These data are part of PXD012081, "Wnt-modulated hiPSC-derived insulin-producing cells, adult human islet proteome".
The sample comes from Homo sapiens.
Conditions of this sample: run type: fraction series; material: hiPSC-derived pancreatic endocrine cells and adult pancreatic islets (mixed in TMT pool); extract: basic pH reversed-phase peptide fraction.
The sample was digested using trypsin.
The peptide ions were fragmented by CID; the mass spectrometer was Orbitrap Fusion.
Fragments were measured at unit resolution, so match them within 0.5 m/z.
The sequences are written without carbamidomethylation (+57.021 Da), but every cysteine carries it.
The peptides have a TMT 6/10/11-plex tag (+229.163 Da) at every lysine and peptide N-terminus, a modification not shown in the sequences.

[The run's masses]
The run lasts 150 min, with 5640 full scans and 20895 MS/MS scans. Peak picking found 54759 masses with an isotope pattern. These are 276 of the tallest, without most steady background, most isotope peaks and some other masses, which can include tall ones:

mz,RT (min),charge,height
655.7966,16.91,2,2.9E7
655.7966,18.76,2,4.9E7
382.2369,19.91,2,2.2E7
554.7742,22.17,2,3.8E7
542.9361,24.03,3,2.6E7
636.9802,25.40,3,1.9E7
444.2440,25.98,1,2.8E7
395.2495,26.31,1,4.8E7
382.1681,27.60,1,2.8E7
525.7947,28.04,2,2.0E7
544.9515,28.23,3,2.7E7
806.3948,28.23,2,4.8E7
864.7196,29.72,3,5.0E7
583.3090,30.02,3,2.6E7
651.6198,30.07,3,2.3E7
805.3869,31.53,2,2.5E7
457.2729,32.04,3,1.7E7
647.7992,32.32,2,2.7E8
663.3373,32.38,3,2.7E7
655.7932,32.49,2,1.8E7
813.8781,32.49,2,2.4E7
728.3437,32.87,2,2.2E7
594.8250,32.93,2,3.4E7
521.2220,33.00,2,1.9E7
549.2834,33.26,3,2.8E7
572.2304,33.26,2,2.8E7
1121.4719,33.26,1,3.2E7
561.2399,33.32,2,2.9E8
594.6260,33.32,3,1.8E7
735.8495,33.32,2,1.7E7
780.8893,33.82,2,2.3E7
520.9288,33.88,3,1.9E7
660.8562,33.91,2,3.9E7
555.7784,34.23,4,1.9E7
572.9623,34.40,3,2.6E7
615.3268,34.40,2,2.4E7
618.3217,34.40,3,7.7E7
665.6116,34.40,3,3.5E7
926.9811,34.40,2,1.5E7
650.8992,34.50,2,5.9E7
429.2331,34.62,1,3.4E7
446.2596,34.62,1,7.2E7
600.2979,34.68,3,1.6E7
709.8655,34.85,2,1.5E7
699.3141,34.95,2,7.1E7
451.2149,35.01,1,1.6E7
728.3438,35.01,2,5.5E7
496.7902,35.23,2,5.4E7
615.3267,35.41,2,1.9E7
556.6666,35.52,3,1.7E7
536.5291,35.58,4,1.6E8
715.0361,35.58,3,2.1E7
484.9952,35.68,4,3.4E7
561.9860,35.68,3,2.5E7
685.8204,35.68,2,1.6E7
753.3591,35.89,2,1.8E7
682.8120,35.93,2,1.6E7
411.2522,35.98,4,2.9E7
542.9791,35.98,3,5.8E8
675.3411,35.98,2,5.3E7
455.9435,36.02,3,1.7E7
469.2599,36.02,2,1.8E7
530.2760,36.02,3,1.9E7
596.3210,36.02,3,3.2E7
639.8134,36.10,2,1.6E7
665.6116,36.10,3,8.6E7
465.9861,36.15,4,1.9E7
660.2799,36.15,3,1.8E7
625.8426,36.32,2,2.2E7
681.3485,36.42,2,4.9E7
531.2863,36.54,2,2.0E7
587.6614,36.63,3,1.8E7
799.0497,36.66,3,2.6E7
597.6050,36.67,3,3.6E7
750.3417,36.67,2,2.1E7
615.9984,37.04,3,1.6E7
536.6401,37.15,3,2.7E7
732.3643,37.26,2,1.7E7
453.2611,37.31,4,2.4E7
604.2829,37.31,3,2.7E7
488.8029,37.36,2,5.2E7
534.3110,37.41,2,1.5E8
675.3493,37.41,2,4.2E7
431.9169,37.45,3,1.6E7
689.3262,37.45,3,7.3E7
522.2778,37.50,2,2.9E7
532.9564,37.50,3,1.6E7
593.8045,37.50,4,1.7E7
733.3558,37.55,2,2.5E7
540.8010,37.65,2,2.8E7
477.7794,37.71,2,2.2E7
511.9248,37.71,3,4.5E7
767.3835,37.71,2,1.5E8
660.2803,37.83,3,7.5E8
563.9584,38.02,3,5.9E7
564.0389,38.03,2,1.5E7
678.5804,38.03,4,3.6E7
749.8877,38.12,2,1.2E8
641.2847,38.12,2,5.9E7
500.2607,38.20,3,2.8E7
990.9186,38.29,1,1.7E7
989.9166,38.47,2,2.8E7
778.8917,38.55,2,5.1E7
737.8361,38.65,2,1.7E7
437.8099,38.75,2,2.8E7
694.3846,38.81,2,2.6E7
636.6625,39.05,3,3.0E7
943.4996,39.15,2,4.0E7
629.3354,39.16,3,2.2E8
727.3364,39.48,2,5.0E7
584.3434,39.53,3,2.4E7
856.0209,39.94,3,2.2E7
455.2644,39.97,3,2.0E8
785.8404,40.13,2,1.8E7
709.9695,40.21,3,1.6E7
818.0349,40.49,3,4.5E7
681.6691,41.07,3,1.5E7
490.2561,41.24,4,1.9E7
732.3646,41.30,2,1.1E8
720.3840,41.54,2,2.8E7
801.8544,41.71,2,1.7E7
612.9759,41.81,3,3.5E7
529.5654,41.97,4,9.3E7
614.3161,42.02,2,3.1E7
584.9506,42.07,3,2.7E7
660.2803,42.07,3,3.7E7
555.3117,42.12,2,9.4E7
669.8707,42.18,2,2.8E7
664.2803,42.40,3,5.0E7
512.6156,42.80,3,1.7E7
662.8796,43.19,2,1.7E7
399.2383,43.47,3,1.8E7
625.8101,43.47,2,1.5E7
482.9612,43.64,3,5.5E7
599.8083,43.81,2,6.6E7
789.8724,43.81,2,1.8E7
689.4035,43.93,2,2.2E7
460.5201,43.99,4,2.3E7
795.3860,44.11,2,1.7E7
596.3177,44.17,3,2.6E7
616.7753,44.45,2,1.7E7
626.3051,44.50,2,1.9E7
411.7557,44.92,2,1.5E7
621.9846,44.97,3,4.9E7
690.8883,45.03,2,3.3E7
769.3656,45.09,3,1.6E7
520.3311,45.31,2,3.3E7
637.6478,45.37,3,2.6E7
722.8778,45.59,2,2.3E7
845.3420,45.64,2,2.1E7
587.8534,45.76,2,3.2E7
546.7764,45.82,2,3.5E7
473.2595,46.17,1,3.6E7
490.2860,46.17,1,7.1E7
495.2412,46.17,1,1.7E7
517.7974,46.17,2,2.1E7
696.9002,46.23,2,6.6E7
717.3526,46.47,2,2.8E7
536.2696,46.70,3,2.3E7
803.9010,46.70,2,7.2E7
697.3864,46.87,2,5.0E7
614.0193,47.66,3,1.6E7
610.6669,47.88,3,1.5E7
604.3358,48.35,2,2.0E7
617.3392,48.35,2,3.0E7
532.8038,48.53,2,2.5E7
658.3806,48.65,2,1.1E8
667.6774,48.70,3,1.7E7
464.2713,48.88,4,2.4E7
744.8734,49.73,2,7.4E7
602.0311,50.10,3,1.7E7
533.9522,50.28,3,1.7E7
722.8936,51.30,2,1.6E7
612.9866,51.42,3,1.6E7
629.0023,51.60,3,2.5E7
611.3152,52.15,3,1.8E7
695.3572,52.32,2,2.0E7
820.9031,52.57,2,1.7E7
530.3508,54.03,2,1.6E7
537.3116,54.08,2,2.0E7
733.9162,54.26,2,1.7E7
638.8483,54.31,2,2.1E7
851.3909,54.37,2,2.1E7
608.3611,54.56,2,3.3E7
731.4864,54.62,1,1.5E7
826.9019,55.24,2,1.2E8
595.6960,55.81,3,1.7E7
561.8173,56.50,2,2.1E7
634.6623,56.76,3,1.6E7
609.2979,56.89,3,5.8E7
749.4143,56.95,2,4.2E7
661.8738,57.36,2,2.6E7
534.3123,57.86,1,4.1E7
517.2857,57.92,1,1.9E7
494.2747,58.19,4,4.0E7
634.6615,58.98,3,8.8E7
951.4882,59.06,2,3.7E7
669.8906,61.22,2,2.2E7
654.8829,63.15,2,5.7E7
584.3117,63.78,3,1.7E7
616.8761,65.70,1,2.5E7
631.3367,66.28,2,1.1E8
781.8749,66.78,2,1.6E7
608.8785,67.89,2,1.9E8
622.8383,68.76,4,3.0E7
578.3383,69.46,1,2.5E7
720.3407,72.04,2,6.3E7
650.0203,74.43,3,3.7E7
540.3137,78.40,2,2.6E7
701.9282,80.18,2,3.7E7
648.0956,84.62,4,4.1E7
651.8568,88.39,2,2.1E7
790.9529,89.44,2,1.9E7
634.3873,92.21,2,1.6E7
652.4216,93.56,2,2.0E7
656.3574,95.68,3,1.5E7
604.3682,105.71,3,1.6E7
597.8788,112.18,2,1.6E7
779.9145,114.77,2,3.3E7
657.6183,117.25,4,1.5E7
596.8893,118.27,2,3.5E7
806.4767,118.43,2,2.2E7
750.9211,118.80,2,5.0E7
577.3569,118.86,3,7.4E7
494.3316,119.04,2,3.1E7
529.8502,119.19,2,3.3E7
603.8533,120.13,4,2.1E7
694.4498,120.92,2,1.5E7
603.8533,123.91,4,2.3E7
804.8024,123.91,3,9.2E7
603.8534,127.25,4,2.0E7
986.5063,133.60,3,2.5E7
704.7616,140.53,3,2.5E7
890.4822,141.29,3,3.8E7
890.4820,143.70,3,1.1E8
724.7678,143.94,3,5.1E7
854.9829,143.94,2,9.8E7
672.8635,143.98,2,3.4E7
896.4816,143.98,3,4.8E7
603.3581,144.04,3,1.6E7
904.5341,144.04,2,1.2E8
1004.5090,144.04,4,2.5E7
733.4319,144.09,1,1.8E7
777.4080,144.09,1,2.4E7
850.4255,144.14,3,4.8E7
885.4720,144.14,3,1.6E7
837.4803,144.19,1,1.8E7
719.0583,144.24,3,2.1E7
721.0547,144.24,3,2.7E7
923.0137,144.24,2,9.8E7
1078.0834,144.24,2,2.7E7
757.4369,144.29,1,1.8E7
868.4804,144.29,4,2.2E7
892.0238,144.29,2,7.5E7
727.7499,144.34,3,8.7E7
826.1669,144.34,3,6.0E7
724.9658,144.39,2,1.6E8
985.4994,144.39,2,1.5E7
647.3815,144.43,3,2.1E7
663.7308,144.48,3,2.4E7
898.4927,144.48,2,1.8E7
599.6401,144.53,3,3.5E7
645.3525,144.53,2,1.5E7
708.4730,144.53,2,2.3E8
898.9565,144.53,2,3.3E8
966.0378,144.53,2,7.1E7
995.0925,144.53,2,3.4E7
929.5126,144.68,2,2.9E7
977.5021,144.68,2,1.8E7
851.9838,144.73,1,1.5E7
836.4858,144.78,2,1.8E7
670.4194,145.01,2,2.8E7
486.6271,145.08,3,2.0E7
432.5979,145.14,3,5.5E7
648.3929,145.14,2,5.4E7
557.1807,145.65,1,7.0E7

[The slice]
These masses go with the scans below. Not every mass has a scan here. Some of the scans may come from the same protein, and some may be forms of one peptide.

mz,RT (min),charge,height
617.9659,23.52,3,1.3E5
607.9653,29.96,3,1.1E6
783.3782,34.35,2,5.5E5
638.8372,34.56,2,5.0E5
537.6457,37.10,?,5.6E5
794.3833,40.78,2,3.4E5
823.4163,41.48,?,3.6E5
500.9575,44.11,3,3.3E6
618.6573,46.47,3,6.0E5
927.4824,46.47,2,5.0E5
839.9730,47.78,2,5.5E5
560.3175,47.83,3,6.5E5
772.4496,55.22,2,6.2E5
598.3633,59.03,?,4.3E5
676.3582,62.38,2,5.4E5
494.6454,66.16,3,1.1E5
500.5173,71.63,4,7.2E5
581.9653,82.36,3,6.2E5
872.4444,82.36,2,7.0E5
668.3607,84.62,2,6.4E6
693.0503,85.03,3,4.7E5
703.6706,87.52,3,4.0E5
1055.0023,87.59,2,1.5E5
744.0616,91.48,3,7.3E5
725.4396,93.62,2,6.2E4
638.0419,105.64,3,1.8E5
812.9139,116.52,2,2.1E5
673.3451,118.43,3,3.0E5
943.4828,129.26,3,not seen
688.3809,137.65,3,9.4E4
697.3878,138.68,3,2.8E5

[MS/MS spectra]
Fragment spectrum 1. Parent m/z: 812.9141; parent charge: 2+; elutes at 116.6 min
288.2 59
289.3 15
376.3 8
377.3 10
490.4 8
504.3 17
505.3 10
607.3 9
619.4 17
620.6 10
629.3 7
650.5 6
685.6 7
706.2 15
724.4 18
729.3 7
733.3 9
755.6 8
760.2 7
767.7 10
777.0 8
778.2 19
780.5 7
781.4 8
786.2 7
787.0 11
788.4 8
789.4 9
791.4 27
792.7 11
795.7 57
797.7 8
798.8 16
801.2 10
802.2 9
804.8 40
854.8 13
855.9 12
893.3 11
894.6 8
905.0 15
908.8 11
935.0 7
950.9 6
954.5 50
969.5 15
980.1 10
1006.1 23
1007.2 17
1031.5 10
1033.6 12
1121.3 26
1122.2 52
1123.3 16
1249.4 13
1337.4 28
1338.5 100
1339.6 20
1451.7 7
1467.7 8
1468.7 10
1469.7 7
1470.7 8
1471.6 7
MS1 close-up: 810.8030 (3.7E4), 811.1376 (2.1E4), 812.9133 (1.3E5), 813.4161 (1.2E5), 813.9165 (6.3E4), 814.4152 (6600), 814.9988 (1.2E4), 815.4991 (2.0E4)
Fragment matches: 288.2: y2, 377.3: b1, 490.4: b2, 504.3: y4, 619.4: b3 or y5, 733.3: b4, 804.8: parent-NH3^2+, 893.3: b5, 1337.4: b9
Sequence: FLENCLDTDLR
Confidence in the match: 99%

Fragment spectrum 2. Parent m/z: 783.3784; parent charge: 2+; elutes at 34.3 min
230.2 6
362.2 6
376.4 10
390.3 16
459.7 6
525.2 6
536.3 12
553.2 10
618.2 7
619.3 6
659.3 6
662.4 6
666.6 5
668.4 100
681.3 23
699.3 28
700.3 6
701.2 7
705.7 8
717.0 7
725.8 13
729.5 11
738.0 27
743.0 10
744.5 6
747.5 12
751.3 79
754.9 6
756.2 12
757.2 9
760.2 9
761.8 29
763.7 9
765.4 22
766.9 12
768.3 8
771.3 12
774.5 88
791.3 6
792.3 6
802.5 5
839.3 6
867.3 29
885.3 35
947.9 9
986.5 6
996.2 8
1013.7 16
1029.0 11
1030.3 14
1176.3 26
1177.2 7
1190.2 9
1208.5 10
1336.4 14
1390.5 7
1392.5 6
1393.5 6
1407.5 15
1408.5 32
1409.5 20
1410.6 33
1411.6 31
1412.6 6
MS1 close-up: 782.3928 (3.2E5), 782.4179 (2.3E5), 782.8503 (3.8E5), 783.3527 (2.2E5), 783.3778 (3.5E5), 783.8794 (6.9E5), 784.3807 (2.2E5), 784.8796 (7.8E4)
Fragment matches: 362.2: a1, 376.4: y1, 390.3: b1, 525.2: a2, 536.3: y2, 553.2: b2, 681.3: b3, 699.3: y3, 700.3: y3 M+1, 774.5: parent-H2O^2+, 839.3: a5, 867.3: b5, 885.3: y5, 1013.7: y6, 1030.3: b6, 1176.3: y7, 1177.2: y7 M+1, 1190.2: b7
Sequence: CYQGEYCK
Confidence in the match: 99%

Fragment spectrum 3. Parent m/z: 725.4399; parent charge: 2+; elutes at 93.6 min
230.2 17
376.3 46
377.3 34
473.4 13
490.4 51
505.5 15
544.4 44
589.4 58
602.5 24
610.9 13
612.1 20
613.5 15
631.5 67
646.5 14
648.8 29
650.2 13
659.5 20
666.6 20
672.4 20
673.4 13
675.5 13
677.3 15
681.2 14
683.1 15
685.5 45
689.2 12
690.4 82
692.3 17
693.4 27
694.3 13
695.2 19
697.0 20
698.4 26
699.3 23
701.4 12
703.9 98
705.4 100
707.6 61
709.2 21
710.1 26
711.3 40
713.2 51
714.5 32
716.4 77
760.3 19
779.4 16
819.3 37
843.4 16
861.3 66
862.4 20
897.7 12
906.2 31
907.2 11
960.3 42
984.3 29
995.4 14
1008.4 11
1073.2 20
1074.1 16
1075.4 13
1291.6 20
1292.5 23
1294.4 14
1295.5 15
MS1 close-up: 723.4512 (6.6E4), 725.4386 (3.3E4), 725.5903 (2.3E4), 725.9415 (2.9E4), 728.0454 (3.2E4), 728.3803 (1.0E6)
Fragment matches: 376.3: y1, 490.4: b2, 544.4: y3, 589.4: b3, 631.5: y4, 672.4: b4-H2O, 690.4: b4, 716.4: parent-H2O^2+, 760.3: y5, 819.3: b5, 843.4: y6-H2O, 861.3: y6, 862.4: y6 M+1, 960.3: y7
Sequence: FLVTESPAK
Confidence in the match: 99%

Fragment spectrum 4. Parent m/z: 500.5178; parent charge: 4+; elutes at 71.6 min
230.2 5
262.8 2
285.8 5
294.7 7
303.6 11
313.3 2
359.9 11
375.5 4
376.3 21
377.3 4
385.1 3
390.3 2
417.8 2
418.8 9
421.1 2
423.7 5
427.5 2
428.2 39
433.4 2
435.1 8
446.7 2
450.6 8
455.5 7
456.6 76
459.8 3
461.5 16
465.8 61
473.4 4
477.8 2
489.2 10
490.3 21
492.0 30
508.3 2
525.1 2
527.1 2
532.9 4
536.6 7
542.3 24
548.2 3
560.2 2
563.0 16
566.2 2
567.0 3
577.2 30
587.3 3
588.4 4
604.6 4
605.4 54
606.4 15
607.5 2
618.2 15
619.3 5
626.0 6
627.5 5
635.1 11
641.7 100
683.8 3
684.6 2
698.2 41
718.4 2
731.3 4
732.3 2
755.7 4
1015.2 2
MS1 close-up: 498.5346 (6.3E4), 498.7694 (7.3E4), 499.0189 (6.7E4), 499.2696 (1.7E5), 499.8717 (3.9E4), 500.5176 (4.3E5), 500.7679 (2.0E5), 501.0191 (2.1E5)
Fragment matches: 303.6: y3^2+, 359.9: y4^2+, 376.3: y1, 377.3: y1 M+1, 428.2: b8^3+, 435.1: b5^2+, 461.5: y9^3+, 465.8: b9^3+, 473.4: y2-NH3, 489.2: b2, 490.3: y2, 508.3: b6^2+, 542.3: b11^3+, 566.2: y7^2+, 577.2: b7^2+, 587.3: y3-H2O, 588.4: y3-NH3, 605.4: y3, 606.4: y3 M+1, 618.2: b3, 619.3: b3 M+1, 635.1: y8^2+, 641.7: b8^2+, 698.2: b9^2+, 731.3: b4, 732.3: b4 M+1
Sequence: VCEIHFHEIN(deam)NK
Confidence in the match: 95%

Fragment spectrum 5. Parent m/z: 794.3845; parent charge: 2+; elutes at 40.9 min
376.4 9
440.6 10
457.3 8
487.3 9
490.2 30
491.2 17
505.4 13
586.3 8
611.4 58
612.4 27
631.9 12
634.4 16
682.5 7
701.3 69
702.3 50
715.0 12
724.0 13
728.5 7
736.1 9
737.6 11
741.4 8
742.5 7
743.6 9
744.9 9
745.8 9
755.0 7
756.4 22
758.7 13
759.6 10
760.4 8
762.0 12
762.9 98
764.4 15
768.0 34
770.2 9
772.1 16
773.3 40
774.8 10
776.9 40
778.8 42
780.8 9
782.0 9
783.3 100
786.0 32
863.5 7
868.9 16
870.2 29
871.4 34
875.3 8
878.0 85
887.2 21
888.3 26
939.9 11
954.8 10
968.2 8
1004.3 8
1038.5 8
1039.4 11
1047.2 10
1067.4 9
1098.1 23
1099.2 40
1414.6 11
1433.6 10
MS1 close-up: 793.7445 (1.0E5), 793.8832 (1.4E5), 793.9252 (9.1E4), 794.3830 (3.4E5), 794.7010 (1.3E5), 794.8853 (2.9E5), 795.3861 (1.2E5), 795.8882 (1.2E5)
Fragment matches: 487.3: b2, 490.2: y3, 586.3: b3, 701.3: b4, 702.3: y5, 741.4: y6-H2O
Sequence: EQVDQGPDWER
Confidence in the match: 98%

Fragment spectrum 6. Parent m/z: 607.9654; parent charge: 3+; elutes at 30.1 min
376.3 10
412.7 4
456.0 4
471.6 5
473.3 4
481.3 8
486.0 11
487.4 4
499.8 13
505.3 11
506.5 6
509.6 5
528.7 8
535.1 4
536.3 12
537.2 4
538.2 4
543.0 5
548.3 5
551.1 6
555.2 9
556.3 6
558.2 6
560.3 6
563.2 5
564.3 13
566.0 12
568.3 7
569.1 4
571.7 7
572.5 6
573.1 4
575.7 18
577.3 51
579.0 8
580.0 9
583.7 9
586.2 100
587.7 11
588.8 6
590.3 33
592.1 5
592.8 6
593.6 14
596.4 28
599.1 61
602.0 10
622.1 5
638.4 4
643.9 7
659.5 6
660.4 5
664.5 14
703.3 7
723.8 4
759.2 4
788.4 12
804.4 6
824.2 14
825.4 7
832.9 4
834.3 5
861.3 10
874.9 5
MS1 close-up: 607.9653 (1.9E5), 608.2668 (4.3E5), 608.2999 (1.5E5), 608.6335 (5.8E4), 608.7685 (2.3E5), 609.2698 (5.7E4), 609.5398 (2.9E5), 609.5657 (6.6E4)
Fragment matches: 376.3: y1, 481.3: y5^2+, 499.8: b7^2+, 505.3: b2, 536.3: y2, 537.2: y2 M+1, 580.0: b8^2+, 586.2: b3-H2O, 602.0: parent-H2O^3+, 664.5: y3, 703.3: b4, 804.4: b5, 824.2: y4, 861.3: b6
Sequence: CDVVTGHCQCK
Confidence in the match: 99%

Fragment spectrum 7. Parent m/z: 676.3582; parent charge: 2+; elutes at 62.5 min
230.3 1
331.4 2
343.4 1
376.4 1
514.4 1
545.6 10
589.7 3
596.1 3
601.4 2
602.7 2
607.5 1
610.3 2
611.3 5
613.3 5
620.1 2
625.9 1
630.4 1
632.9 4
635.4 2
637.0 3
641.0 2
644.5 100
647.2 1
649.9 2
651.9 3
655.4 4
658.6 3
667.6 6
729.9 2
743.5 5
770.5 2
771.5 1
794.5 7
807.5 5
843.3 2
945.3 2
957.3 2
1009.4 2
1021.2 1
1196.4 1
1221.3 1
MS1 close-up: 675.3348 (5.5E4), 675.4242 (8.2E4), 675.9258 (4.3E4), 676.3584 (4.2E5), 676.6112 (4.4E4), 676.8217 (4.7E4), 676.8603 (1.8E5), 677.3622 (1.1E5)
Fragment matches: 331.4: y3, 545.6: b3, 658.6: b4, 667.6: parent-H2O^2+, 807.5: y7, 1009.4: y9
Sequence: ISDISM(ox)EVGR
Confidence in the match: 90%

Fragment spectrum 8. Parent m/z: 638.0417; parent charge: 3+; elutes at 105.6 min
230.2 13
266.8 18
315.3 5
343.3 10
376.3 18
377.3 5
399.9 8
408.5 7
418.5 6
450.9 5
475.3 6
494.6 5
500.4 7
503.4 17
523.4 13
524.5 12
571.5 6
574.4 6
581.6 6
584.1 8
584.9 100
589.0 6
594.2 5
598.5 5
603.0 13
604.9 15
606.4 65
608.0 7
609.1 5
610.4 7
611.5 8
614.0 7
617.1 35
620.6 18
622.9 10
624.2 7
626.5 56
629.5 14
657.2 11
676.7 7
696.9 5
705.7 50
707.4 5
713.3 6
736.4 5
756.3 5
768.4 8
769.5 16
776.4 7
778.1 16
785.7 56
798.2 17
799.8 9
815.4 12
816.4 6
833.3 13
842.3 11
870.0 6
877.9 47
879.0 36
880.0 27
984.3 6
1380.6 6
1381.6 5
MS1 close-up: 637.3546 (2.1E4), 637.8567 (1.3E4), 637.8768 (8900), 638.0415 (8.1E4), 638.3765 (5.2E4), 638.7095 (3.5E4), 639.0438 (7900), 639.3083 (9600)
Fragment matches: 266.8: y2^2+, 315.3: a1, 343.3: b1, 376.3: y1, 377.3: y1 M+1, 408.5: y5^2+, 475.3: a2, 503.4: b2, 589.0: b9-H2O^2+, 629.5: y3-H2O, 657.2: y10^2+, 705.7: y11^2+, 776.4: y12-H2O^2+, 785.7: y12^2+, 815.4: y5, 816.4: y5 M+1, 1380.6: b11, 1381.6: b11 M+1
Sequence: ICPPSSLLPADRK
Confidence in the match: 99%

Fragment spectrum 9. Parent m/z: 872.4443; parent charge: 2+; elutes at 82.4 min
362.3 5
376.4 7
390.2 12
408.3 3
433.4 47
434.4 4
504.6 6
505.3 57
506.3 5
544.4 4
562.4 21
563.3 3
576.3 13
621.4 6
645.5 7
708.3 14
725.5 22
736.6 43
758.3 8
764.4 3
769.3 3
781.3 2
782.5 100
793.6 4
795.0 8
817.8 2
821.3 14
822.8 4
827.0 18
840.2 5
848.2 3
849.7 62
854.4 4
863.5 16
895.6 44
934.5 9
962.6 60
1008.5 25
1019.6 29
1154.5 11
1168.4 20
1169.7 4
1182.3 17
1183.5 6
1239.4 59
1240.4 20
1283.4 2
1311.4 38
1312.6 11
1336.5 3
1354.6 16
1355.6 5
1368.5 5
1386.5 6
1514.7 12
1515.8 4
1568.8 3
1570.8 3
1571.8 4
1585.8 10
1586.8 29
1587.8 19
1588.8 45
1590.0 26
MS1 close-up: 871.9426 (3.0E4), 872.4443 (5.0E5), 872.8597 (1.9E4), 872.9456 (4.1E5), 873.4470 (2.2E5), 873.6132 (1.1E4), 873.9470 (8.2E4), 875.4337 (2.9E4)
Fragment matches: 362.3: a1, 376.4: y1, 390.2: b1, 433.4: y2, 434.4: y2 M+1, 505.3: b2, 506.3: b2 M+1, 544.4: y3-H2O, 562.4: y3, 563.3: y3 M+1, 576.3: b3, 708.3: a4 or y4-NH3, 725.5: y4, 736.6: b4, 764.4: y5-H2O, 782.5: y5, 849.7: b5, 863.5: parent-H2O^2+, 895.6: y6, 934.5: a6, 962.6: b6, 1008.5: y7, 1019.6: b7, 1168.4: y8, 1239.4: y9, 1240.4: y9 M+1, 1311.4: b9, 1312.6: b9 M+1, 1354.6: y10, 1355.6: y10 M+1, 1368.5: b10
Sequence: CDACLLGYEGK
Confidence in the match: 99%

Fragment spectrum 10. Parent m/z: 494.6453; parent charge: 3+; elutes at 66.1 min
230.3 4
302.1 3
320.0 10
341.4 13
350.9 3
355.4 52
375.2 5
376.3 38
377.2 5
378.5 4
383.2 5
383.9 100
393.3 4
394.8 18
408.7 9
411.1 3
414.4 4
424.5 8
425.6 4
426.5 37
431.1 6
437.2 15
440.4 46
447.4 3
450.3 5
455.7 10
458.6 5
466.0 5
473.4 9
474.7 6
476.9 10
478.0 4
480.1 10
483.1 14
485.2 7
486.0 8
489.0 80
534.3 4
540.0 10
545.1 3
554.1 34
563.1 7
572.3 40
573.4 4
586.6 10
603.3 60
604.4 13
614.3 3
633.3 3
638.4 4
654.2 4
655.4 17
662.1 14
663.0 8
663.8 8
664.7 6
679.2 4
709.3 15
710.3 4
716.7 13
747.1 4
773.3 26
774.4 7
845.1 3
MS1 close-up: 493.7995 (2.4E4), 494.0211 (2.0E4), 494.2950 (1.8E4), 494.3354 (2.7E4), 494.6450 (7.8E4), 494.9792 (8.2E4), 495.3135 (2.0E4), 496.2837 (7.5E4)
Fragment matches: 355.4: b5^2+, 376.3: y1, 377.2: y1 M+1, 383.9: b6^2+, 440.4: b7^2+, 455.7: y6^2+, 473.4: a3, 554.1: b9^2+, 572.3: b4, 573.4: b4 M+1, 603.3: y3, 604.4: y3 M+1, 709.3: b5, 710.3: b5 M+1, 773.3: y5, 774.4: y5 M+1
Sequence: GLTAHGINIK
Confidence in the match: 85%

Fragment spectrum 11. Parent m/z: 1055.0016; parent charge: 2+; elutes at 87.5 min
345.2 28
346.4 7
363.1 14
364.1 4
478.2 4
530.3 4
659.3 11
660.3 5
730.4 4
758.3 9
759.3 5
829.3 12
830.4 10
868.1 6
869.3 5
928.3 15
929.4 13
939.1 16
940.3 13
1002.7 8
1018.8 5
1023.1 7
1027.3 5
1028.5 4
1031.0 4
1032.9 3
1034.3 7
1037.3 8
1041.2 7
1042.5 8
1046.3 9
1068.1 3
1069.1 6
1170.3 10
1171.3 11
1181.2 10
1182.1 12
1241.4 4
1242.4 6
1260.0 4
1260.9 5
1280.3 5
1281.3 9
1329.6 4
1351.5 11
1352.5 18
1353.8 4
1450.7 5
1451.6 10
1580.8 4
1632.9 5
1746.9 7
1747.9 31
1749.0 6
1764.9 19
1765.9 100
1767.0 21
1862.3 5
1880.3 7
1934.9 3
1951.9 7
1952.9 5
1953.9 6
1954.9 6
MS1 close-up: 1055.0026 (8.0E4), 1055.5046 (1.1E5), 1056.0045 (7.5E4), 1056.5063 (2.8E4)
Fragment matches: 345.2: b1, 363.1: y3, 364.1: y3 M+1, 478.2: y4, 530.3: b3, 659.3: b4, 660.3: b4 M+1, 730.4: a5, 758.3: b5, 759.3: b5 M+1, 829.3: b6, 868.1: y8, 928.3: b7, 939.1: y9, 1068.1: y10, 1170.3: b9, 1181.2: y11, 1241.4: b10, 1280.3: y12, 1351.5: y13, 1450.7: y14, 1764.9: y17, 1934.9: b17
Sequence: N(deam)GQEVAVLEASSSEDMGR
Confidence in the match: 99%

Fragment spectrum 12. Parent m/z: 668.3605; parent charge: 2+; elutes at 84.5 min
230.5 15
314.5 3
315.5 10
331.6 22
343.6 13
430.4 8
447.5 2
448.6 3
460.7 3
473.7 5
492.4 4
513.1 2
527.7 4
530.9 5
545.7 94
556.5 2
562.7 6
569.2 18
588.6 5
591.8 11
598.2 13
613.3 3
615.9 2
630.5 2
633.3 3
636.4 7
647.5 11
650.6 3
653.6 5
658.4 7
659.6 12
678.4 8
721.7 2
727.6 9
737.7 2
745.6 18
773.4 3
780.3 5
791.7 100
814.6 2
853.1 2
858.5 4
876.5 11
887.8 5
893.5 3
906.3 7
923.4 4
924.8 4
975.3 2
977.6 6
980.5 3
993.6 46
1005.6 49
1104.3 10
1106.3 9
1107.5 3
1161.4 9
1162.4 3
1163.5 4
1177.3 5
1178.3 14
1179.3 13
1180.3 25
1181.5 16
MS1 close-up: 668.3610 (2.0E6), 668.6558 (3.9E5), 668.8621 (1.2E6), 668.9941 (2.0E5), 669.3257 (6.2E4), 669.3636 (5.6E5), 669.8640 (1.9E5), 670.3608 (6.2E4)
Compared with scan 7, the neutral mass is about 16.00 Da lighter. Recurring here: that scan's b3, b4 and y3. Moved by the same mass: that scan's y7 to 791.7, y9 to 993.6.
Fragment matches: 315.5: a1, 331.6: y3, 343.6: b1, 430.4: b2, 545.7: b3, 630.5: a4, 658.4: b4, 659.6: parent-H2O^2+, 678.4: y6, 727.6: b5-H2O, 745.6: b5, 773.4: y7-H2O, 791.7: y7, 858.5: b6-H2O, 876.5: b6, 993.6: y9, 1005.6: b7
Sequence: ISDISMEVGR
Confidence in the match: 99%

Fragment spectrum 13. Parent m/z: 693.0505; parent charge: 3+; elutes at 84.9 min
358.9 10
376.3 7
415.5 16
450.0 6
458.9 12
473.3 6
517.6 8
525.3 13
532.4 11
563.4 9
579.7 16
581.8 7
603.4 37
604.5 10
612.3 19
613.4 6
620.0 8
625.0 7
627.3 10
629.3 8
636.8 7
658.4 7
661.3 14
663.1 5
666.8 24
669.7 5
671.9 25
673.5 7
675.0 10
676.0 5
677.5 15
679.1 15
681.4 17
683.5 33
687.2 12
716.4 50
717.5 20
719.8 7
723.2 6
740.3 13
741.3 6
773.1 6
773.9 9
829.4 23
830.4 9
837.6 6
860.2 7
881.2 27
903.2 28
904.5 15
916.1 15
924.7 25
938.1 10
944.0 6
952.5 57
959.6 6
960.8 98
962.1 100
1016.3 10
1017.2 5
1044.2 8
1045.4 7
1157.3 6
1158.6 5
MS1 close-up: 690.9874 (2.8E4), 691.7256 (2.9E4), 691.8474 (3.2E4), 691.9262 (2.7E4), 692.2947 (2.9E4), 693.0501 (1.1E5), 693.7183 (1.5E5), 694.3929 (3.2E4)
Fragment matches: 376.3: a2, 517.6: y8^2+, 532.4: b3, 579.7: b9^2+, 603.4: b4, 604.5: b4 M+1, 612.3: y5-NH3, 613.4: y5-NH3 M+1, 625.0: y10^2+, 629.3: y5, 661.3: b10^2+, 681.4: y11^2+, 687.2: parent-H2O^3+, 716.4: b5, 717.5: b5 M+1, 740.3: y6-NH3, 741.3: y6-NH3 M+1, 829.4: b6, 830.4: b6 M+1, 837.6: y14^2+, 881.2: y15^2+, 952.5: b15^2+
Sequence: SSQALLSQLYQSPNRR
Confidence in the match: 99%

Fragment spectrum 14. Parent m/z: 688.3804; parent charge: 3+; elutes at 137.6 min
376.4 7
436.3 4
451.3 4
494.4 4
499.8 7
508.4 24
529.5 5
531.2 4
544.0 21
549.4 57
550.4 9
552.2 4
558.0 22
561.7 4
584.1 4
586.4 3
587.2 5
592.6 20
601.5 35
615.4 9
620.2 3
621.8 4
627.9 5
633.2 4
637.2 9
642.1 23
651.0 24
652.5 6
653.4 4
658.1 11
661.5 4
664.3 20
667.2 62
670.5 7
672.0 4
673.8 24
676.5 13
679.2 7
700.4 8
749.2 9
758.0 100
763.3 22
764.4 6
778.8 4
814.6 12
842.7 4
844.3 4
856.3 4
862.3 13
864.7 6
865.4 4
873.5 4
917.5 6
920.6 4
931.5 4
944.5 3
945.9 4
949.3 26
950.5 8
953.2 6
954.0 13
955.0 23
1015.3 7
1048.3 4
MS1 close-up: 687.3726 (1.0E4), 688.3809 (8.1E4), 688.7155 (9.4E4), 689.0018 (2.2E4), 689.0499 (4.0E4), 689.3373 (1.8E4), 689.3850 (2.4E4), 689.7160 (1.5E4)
Fragment matches: 508.4: b7^2+, 549.4: y4, 550.4: y4 M+1, 558.0: b8^2+, 601.5: b9^2+, 615.4: b3-NH3, 651.0: b10^2+, 664.3: y5, 700.4: b11^2+, 758.0: b12^2+, 763.3: y6, 764.4: y6 M+1, 814.6: b13^2+, 862.3: y7, 949.3: y8, 950.5: y8 M+1
Sequence: FRVPTANVSVVDLTCR
Confidence in the match: 99%

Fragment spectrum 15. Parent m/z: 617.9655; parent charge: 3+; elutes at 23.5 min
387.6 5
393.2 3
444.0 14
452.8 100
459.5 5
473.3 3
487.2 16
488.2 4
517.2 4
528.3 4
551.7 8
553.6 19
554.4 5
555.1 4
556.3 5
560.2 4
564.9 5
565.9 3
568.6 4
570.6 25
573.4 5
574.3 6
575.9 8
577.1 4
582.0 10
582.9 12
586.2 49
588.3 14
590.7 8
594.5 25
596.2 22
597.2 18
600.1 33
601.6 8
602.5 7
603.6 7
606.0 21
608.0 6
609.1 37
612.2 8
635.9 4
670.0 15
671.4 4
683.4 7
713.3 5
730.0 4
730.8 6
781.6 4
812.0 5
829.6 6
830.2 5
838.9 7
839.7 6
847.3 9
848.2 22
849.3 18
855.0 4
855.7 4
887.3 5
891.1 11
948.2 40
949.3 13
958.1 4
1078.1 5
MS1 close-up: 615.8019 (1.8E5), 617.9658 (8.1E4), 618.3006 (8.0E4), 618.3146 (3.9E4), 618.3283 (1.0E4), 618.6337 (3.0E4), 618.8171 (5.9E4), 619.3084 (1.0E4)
Fragment matches: 393.2: b1, 452.8: y8^2+, 487.2: y4 or y12^3+, 556.3: b2, 596.2: b8-H2O^2+, 612.2: parent-H2O^3+, 670.0: b3, 948.2: b5, 949.3: b5 M+1
Sequence: YYNYDSSSRPQSR
Confidence in the match: 95%

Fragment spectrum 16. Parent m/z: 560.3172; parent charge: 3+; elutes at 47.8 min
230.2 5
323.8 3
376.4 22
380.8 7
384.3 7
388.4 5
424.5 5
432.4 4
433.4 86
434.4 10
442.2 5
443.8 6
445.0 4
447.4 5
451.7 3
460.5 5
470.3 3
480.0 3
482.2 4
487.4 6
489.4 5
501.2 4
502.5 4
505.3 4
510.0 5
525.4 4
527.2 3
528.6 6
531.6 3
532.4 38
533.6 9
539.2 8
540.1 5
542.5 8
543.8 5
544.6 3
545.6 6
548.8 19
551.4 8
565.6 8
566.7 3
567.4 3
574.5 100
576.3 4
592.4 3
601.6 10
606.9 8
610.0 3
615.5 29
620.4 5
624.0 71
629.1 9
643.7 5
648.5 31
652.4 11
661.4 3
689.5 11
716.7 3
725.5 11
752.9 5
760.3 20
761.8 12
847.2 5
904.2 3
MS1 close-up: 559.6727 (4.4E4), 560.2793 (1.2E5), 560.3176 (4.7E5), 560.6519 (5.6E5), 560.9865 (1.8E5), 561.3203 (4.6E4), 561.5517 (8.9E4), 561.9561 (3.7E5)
Fragment matches: 376.4: y1, 433.4: y2, 434.4: y2 M+1, 489.4: b3, 532.4: y3, 533.6: y3 M+1, 574.5: b10^2+, 576.3: b4, 624.0: b11^2+, 652.4: b12^2+, 689.5: b5
Sequence: TSASLASGNEVGK
Confidence in the match: 99%

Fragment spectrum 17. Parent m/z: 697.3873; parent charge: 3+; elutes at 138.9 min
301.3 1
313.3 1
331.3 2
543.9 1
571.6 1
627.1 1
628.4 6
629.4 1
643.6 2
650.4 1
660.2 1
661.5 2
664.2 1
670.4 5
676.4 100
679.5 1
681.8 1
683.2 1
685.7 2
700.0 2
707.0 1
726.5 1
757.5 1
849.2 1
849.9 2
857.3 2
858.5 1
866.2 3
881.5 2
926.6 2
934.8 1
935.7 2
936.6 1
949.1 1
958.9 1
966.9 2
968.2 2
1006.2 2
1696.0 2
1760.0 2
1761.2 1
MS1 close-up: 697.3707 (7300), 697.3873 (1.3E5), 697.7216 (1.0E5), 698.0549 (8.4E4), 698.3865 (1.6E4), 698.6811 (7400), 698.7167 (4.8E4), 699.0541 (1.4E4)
Fragment matches: 331.3: y2, 643.6: y12^2+, 700.0: y13^2+, 1760.0: b15, 1761.2: b15 M+1
Sequence: VM(ox)TDLGSGPITLLTDRR
Confidence in the match: 90%

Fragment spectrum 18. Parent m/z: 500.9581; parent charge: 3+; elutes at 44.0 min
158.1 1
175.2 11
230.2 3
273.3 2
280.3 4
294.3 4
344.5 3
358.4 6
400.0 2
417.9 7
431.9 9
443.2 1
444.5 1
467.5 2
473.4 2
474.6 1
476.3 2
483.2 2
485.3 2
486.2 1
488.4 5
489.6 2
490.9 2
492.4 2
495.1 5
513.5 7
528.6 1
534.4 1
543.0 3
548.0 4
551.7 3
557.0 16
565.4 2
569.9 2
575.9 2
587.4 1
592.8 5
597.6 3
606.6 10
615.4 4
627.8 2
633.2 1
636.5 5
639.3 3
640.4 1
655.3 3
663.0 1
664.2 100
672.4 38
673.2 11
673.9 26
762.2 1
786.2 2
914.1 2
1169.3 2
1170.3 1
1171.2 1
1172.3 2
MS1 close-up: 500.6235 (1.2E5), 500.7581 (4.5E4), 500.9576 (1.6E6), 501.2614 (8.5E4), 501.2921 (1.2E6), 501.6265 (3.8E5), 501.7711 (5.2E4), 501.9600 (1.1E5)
Fragment matches: 175.2: y1, 294.3: b1^2+, 358.4: b2^2+, 431.9: b3^2+, 476.3: y4, 495.1: parent-H2O^3+, 513.5: b4^2+, 548.0: b5-H2O^2+, 557.0: b5^2+, 597.6: b6-H2O^2+, 606.6: b6^2+, 639.3: y5, 640.4: y5 M+1, 664.2: b7^2+
Sequence: KQFYSVDR
Confidence in the match: 99%

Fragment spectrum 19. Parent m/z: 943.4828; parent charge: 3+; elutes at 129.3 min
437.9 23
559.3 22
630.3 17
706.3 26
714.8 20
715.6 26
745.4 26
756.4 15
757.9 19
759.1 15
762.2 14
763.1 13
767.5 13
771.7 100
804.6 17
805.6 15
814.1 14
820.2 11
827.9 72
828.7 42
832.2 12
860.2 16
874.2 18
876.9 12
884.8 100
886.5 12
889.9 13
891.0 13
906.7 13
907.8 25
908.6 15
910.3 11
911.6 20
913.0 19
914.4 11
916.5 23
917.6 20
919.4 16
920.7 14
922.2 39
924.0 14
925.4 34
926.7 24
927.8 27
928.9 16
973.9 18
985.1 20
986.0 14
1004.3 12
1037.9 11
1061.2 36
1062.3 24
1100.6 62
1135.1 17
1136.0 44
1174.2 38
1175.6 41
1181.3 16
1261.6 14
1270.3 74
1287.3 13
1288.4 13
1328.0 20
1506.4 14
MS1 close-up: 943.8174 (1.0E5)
Fragment matches: 559.3: y5, 630.3: b3 or y6, 714.8: b10^2+, 757.9: y14^2+, 759.1: y7 or b4, 771.7: b11^2+, 827.9: b12^2+, 860.2: y8, 874.2: b5, 884.8: b13^2+, 927.8: b14^2+, 985.1: b15^2+, 1061.2: y10, 1062.3: y10 M+1, 1136.0: b18^2+, 1174.2: y11, 1270.3: b21^2+, 1287.3: y12, 1288.4: y12 M+1, 1328.0: b22^2+
Sequence: RFPEDLAQQNLIISNTEAPGDDR
Confidence in the match: 99%

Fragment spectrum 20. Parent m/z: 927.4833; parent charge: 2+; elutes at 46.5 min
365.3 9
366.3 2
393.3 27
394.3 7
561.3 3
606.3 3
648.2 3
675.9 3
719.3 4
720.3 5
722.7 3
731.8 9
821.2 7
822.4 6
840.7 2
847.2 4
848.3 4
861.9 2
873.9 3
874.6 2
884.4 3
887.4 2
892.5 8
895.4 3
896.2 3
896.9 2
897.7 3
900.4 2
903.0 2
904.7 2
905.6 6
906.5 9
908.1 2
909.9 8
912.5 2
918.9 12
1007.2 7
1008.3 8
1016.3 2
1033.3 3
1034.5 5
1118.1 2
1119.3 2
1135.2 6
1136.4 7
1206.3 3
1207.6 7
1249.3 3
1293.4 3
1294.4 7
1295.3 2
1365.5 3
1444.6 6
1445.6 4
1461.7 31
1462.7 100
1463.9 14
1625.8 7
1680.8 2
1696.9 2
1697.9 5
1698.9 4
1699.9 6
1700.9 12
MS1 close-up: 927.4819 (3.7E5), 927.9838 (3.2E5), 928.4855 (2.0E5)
Fragment matches: 365.3: a1, 393.3: b1, 394.3: b1 M+1, 561.3: b3, 606.3: y6, 648.2: b4, 719.3: b5, 720.3: y7, 731.8: y15^2+, 821.2: y8, 847.2: b6, 906.5: a7, 1016.3: b8-NH3, 1033.3: b8, 1293.4: y13, 1444.6: y15-NH3, 1445.6: y15-NH3 M+1, 1461.7: y15
Sequence: YPASAQSVTNTSSVGR
Confidence in the match: 99%

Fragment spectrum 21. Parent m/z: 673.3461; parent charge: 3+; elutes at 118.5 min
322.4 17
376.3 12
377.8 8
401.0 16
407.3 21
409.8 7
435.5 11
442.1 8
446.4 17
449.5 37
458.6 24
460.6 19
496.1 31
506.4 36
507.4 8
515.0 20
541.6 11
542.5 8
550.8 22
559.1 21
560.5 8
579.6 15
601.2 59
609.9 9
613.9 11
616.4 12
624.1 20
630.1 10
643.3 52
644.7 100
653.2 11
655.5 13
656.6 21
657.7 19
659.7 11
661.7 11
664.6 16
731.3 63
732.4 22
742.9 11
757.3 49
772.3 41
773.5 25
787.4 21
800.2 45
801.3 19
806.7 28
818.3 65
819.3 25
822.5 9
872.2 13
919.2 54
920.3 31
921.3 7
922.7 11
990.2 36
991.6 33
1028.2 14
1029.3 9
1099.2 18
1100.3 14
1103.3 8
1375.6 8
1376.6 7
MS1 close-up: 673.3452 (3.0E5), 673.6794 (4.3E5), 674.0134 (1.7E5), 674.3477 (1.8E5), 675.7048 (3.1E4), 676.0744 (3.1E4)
Fragment matches: 322.4: y5^2+, 401.0: y10^3+, 407.3: y3, 409.8: b6^2+, 446.4: b2, 496.1: y8^2+, 506.4: y4, 507.4: y4 M+1, 515.0: b8^2+, 550.8: b9^2+, 559.1: b3, 601.2: y10^2+, 616.4: b4, 624.1: b10^2+, 643.3: y5, 644.7: y11^2+, 731.3: b5, 732.4: b5 M+1, 757.3: b12^2+, 772.3: y6, 800.2: b6-H2O, 801.3: b6-H2O M+1, 806.7: b13^2+, 818.3: b6, 819.3: b6 M+1, 872.2: b14^2+, 919.2: y7, 920.3: y7 M+1, 922.7: b15^2+, 990.2: y8, 1103.3: y9, 1375.6: b11, 1376.6: b11 M+1
Sequence: TDLGDSPLAFEHVMTR
Confidence in the match: 99%

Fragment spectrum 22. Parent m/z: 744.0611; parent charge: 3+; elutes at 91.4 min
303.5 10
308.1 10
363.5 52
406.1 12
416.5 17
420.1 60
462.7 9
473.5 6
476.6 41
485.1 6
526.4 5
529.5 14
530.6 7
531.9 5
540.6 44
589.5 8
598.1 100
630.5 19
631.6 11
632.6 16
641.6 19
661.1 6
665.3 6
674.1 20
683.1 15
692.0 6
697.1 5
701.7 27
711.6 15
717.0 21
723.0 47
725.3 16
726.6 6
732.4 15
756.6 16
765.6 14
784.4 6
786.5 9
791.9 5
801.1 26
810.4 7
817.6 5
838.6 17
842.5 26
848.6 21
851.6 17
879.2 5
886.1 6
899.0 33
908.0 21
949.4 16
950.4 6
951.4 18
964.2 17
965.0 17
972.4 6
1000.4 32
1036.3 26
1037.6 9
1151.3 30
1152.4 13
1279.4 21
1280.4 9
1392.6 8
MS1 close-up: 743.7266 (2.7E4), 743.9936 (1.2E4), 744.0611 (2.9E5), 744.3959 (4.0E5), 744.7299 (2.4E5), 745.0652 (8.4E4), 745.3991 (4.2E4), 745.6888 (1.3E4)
Fragment matches: 303.5: y3, 363.5: b4^2+, 416.5: y4, 420.1: b5^2+, 476.6: b6^2+, 529.5: y5, 540.6: b7^2+, 598.1: b8^2+, 630.5: y6, 631.6: y6 M+1, 632.6: b9-H2O^2+, 641.6: b9^2+, 683.1: b10-H2O^2+, 692.0: b10^2+, 697.1: y13^2+, 701.7: y7, 725.3: b4, 756.6: b11-H2O^2+, 765.6: b11^2+, 791.9: b12-H2O^2+, 801.1: b12^2+, 817.6: y15^2+, 838.6: b5, 842.5: b13-H2O^2+, 848.6: y8, 851.6: b13^2+, 886.1: y16^2+, 899.0: b14-H2O^2+, 908.0: b14^2+, 965.0: b15^2+, 1000.4: b16^2+
Sequence: ETHQLLQDSTM(ox)ATLLAGR
Confidence in the match: 99%

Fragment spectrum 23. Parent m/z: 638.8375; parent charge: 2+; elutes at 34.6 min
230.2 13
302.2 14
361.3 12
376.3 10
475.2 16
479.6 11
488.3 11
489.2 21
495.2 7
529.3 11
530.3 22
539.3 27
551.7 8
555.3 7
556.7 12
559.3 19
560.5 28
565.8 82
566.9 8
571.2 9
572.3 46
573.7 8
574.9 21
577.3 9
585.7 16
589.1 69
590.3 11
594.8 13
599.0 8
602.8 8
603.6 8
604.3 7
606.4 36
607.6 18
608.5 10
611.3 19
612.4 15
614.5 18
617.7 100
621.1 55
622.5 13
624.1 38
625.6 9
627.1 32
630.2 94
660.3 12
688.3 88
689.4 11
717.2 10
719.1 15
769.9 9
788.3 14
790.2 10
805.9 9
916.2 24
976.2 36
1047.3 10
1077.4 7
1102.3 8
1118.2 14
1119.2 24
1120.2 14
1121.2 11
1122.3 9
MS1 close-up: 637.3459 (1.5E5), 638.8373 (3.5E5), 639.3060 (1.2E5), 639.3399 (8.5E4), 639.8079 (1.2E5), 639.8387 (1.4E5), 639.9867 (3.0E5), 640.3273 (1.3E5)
Fragment matches: 361.3: b1, 475.2: y4-NH3, 489.2: b2, 589.1: y5, 590.3: y5 M+1, 688.3: b4, 689.4: b4 M+1, 717.2: y6, 788.3: y7, 916.2: y8, 1102.3: b8
Sequence: MQAQPPGYR
Confidence in the match: 99%

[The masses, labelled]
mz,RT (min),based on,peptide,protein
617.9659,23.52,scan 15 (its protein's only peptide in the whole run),YYNYDSSSRPQSR,GBA2 (rests on one peptide)
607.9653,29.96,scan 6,CDVVTGHCQCK,LAMA1
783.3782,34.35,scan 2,CYQGEYCK,ZC3H8
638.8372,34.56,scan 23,MQAQPPGYR,ACP2
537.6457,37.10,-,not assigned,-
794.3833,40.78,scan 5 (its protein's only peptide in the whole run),EQVDQGPDWER,BMP4 (rests on one peptide)
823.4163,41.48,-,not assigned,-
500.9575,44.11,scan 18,KQFYSVDR,PLCG1
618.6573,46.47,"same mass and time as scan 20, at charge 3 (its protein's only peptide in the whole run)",YPASAQSVTNTSSVGR,AFAP1 (rests on one peptide)
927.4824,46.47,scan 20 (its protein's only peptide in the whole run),YPASAQSVTNTSSVGR,AFAP1 (rests on one peptide)
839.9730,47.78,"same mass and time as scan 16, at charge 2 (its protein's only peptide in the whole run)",TSASLASGNEVGK,PRTG (rests on one peptide)
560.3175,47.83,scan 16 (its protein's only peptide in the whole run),TSASLASGNEVGK,PRTG (rests on one peptide)
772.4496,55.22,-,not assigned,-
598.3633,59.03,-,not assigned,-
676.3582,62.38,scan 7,ISDISM(ox)EVGR,LAMA1
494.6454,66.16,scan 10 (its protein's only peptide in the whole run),GLTAHGINIK,CARS2 (rests on one peptide)
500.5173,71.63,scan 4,VCEIHFHEIN(deam)NK,MSI1 (or a close relative)
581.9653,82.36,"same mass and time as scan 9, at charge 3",CDACLLGYEGK,LAMA1
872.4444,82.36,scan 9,CDACLLGYEGK,LAMA1
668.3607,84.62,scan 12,ISDISMEVGR,LAMA1
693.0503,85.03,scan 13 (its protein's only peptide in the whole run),SSQALLSQLYQSPNRR,ELAVL4 (rests on one peptide)
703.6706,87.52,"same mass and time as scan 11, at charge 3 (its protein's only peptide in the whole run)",N(deam)GQEVAVLEASSSEDMGR,AFAP1 (rests on one peptide)
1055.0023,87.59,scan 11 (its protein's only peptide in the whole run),N(deam)GQEVAVLEASSSEDMGR,AFAP1 (rests on one peptide)
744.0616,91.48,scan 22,ETHQLLQDSTM(ox)ATLLAGR,LAMA1
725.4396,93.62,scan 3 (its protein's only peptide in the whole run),FLVTESPAK,RASSF3 (rests on one peptide)
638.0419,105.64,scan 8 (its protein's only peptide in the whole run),ICPPSSLLPADRK,KCTD16 (rests on one peptide)
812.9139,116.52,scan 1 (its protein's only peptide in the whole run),FLENCLDTDLR,FOXRED2 (rests on one peptide)
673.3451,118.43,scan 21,TDLGDSPLAFEHVMTR,SORL1
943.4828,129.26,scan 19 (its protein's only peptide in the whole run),RFPEDLAQQNLIISNTEAPGDDR,"DSC3, a contaminant (rests on one peptide)"
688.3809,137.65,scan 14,FRVPTANVSVVDLTCR,GAPDH
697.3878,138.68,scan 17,VM(ox)TDLGSGPITLLTDRR,LAMA1

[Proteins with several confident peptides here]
- Scans 6, 7, 9, 12, 17 and 22: 5 peptides of Laminin subunit alpha-1 (LAMA1, P25391). These scans cover residues 1056-1066, 1335-1344, 1476-1486, 2052-2069 and 2365-2381 of its 3075 residues.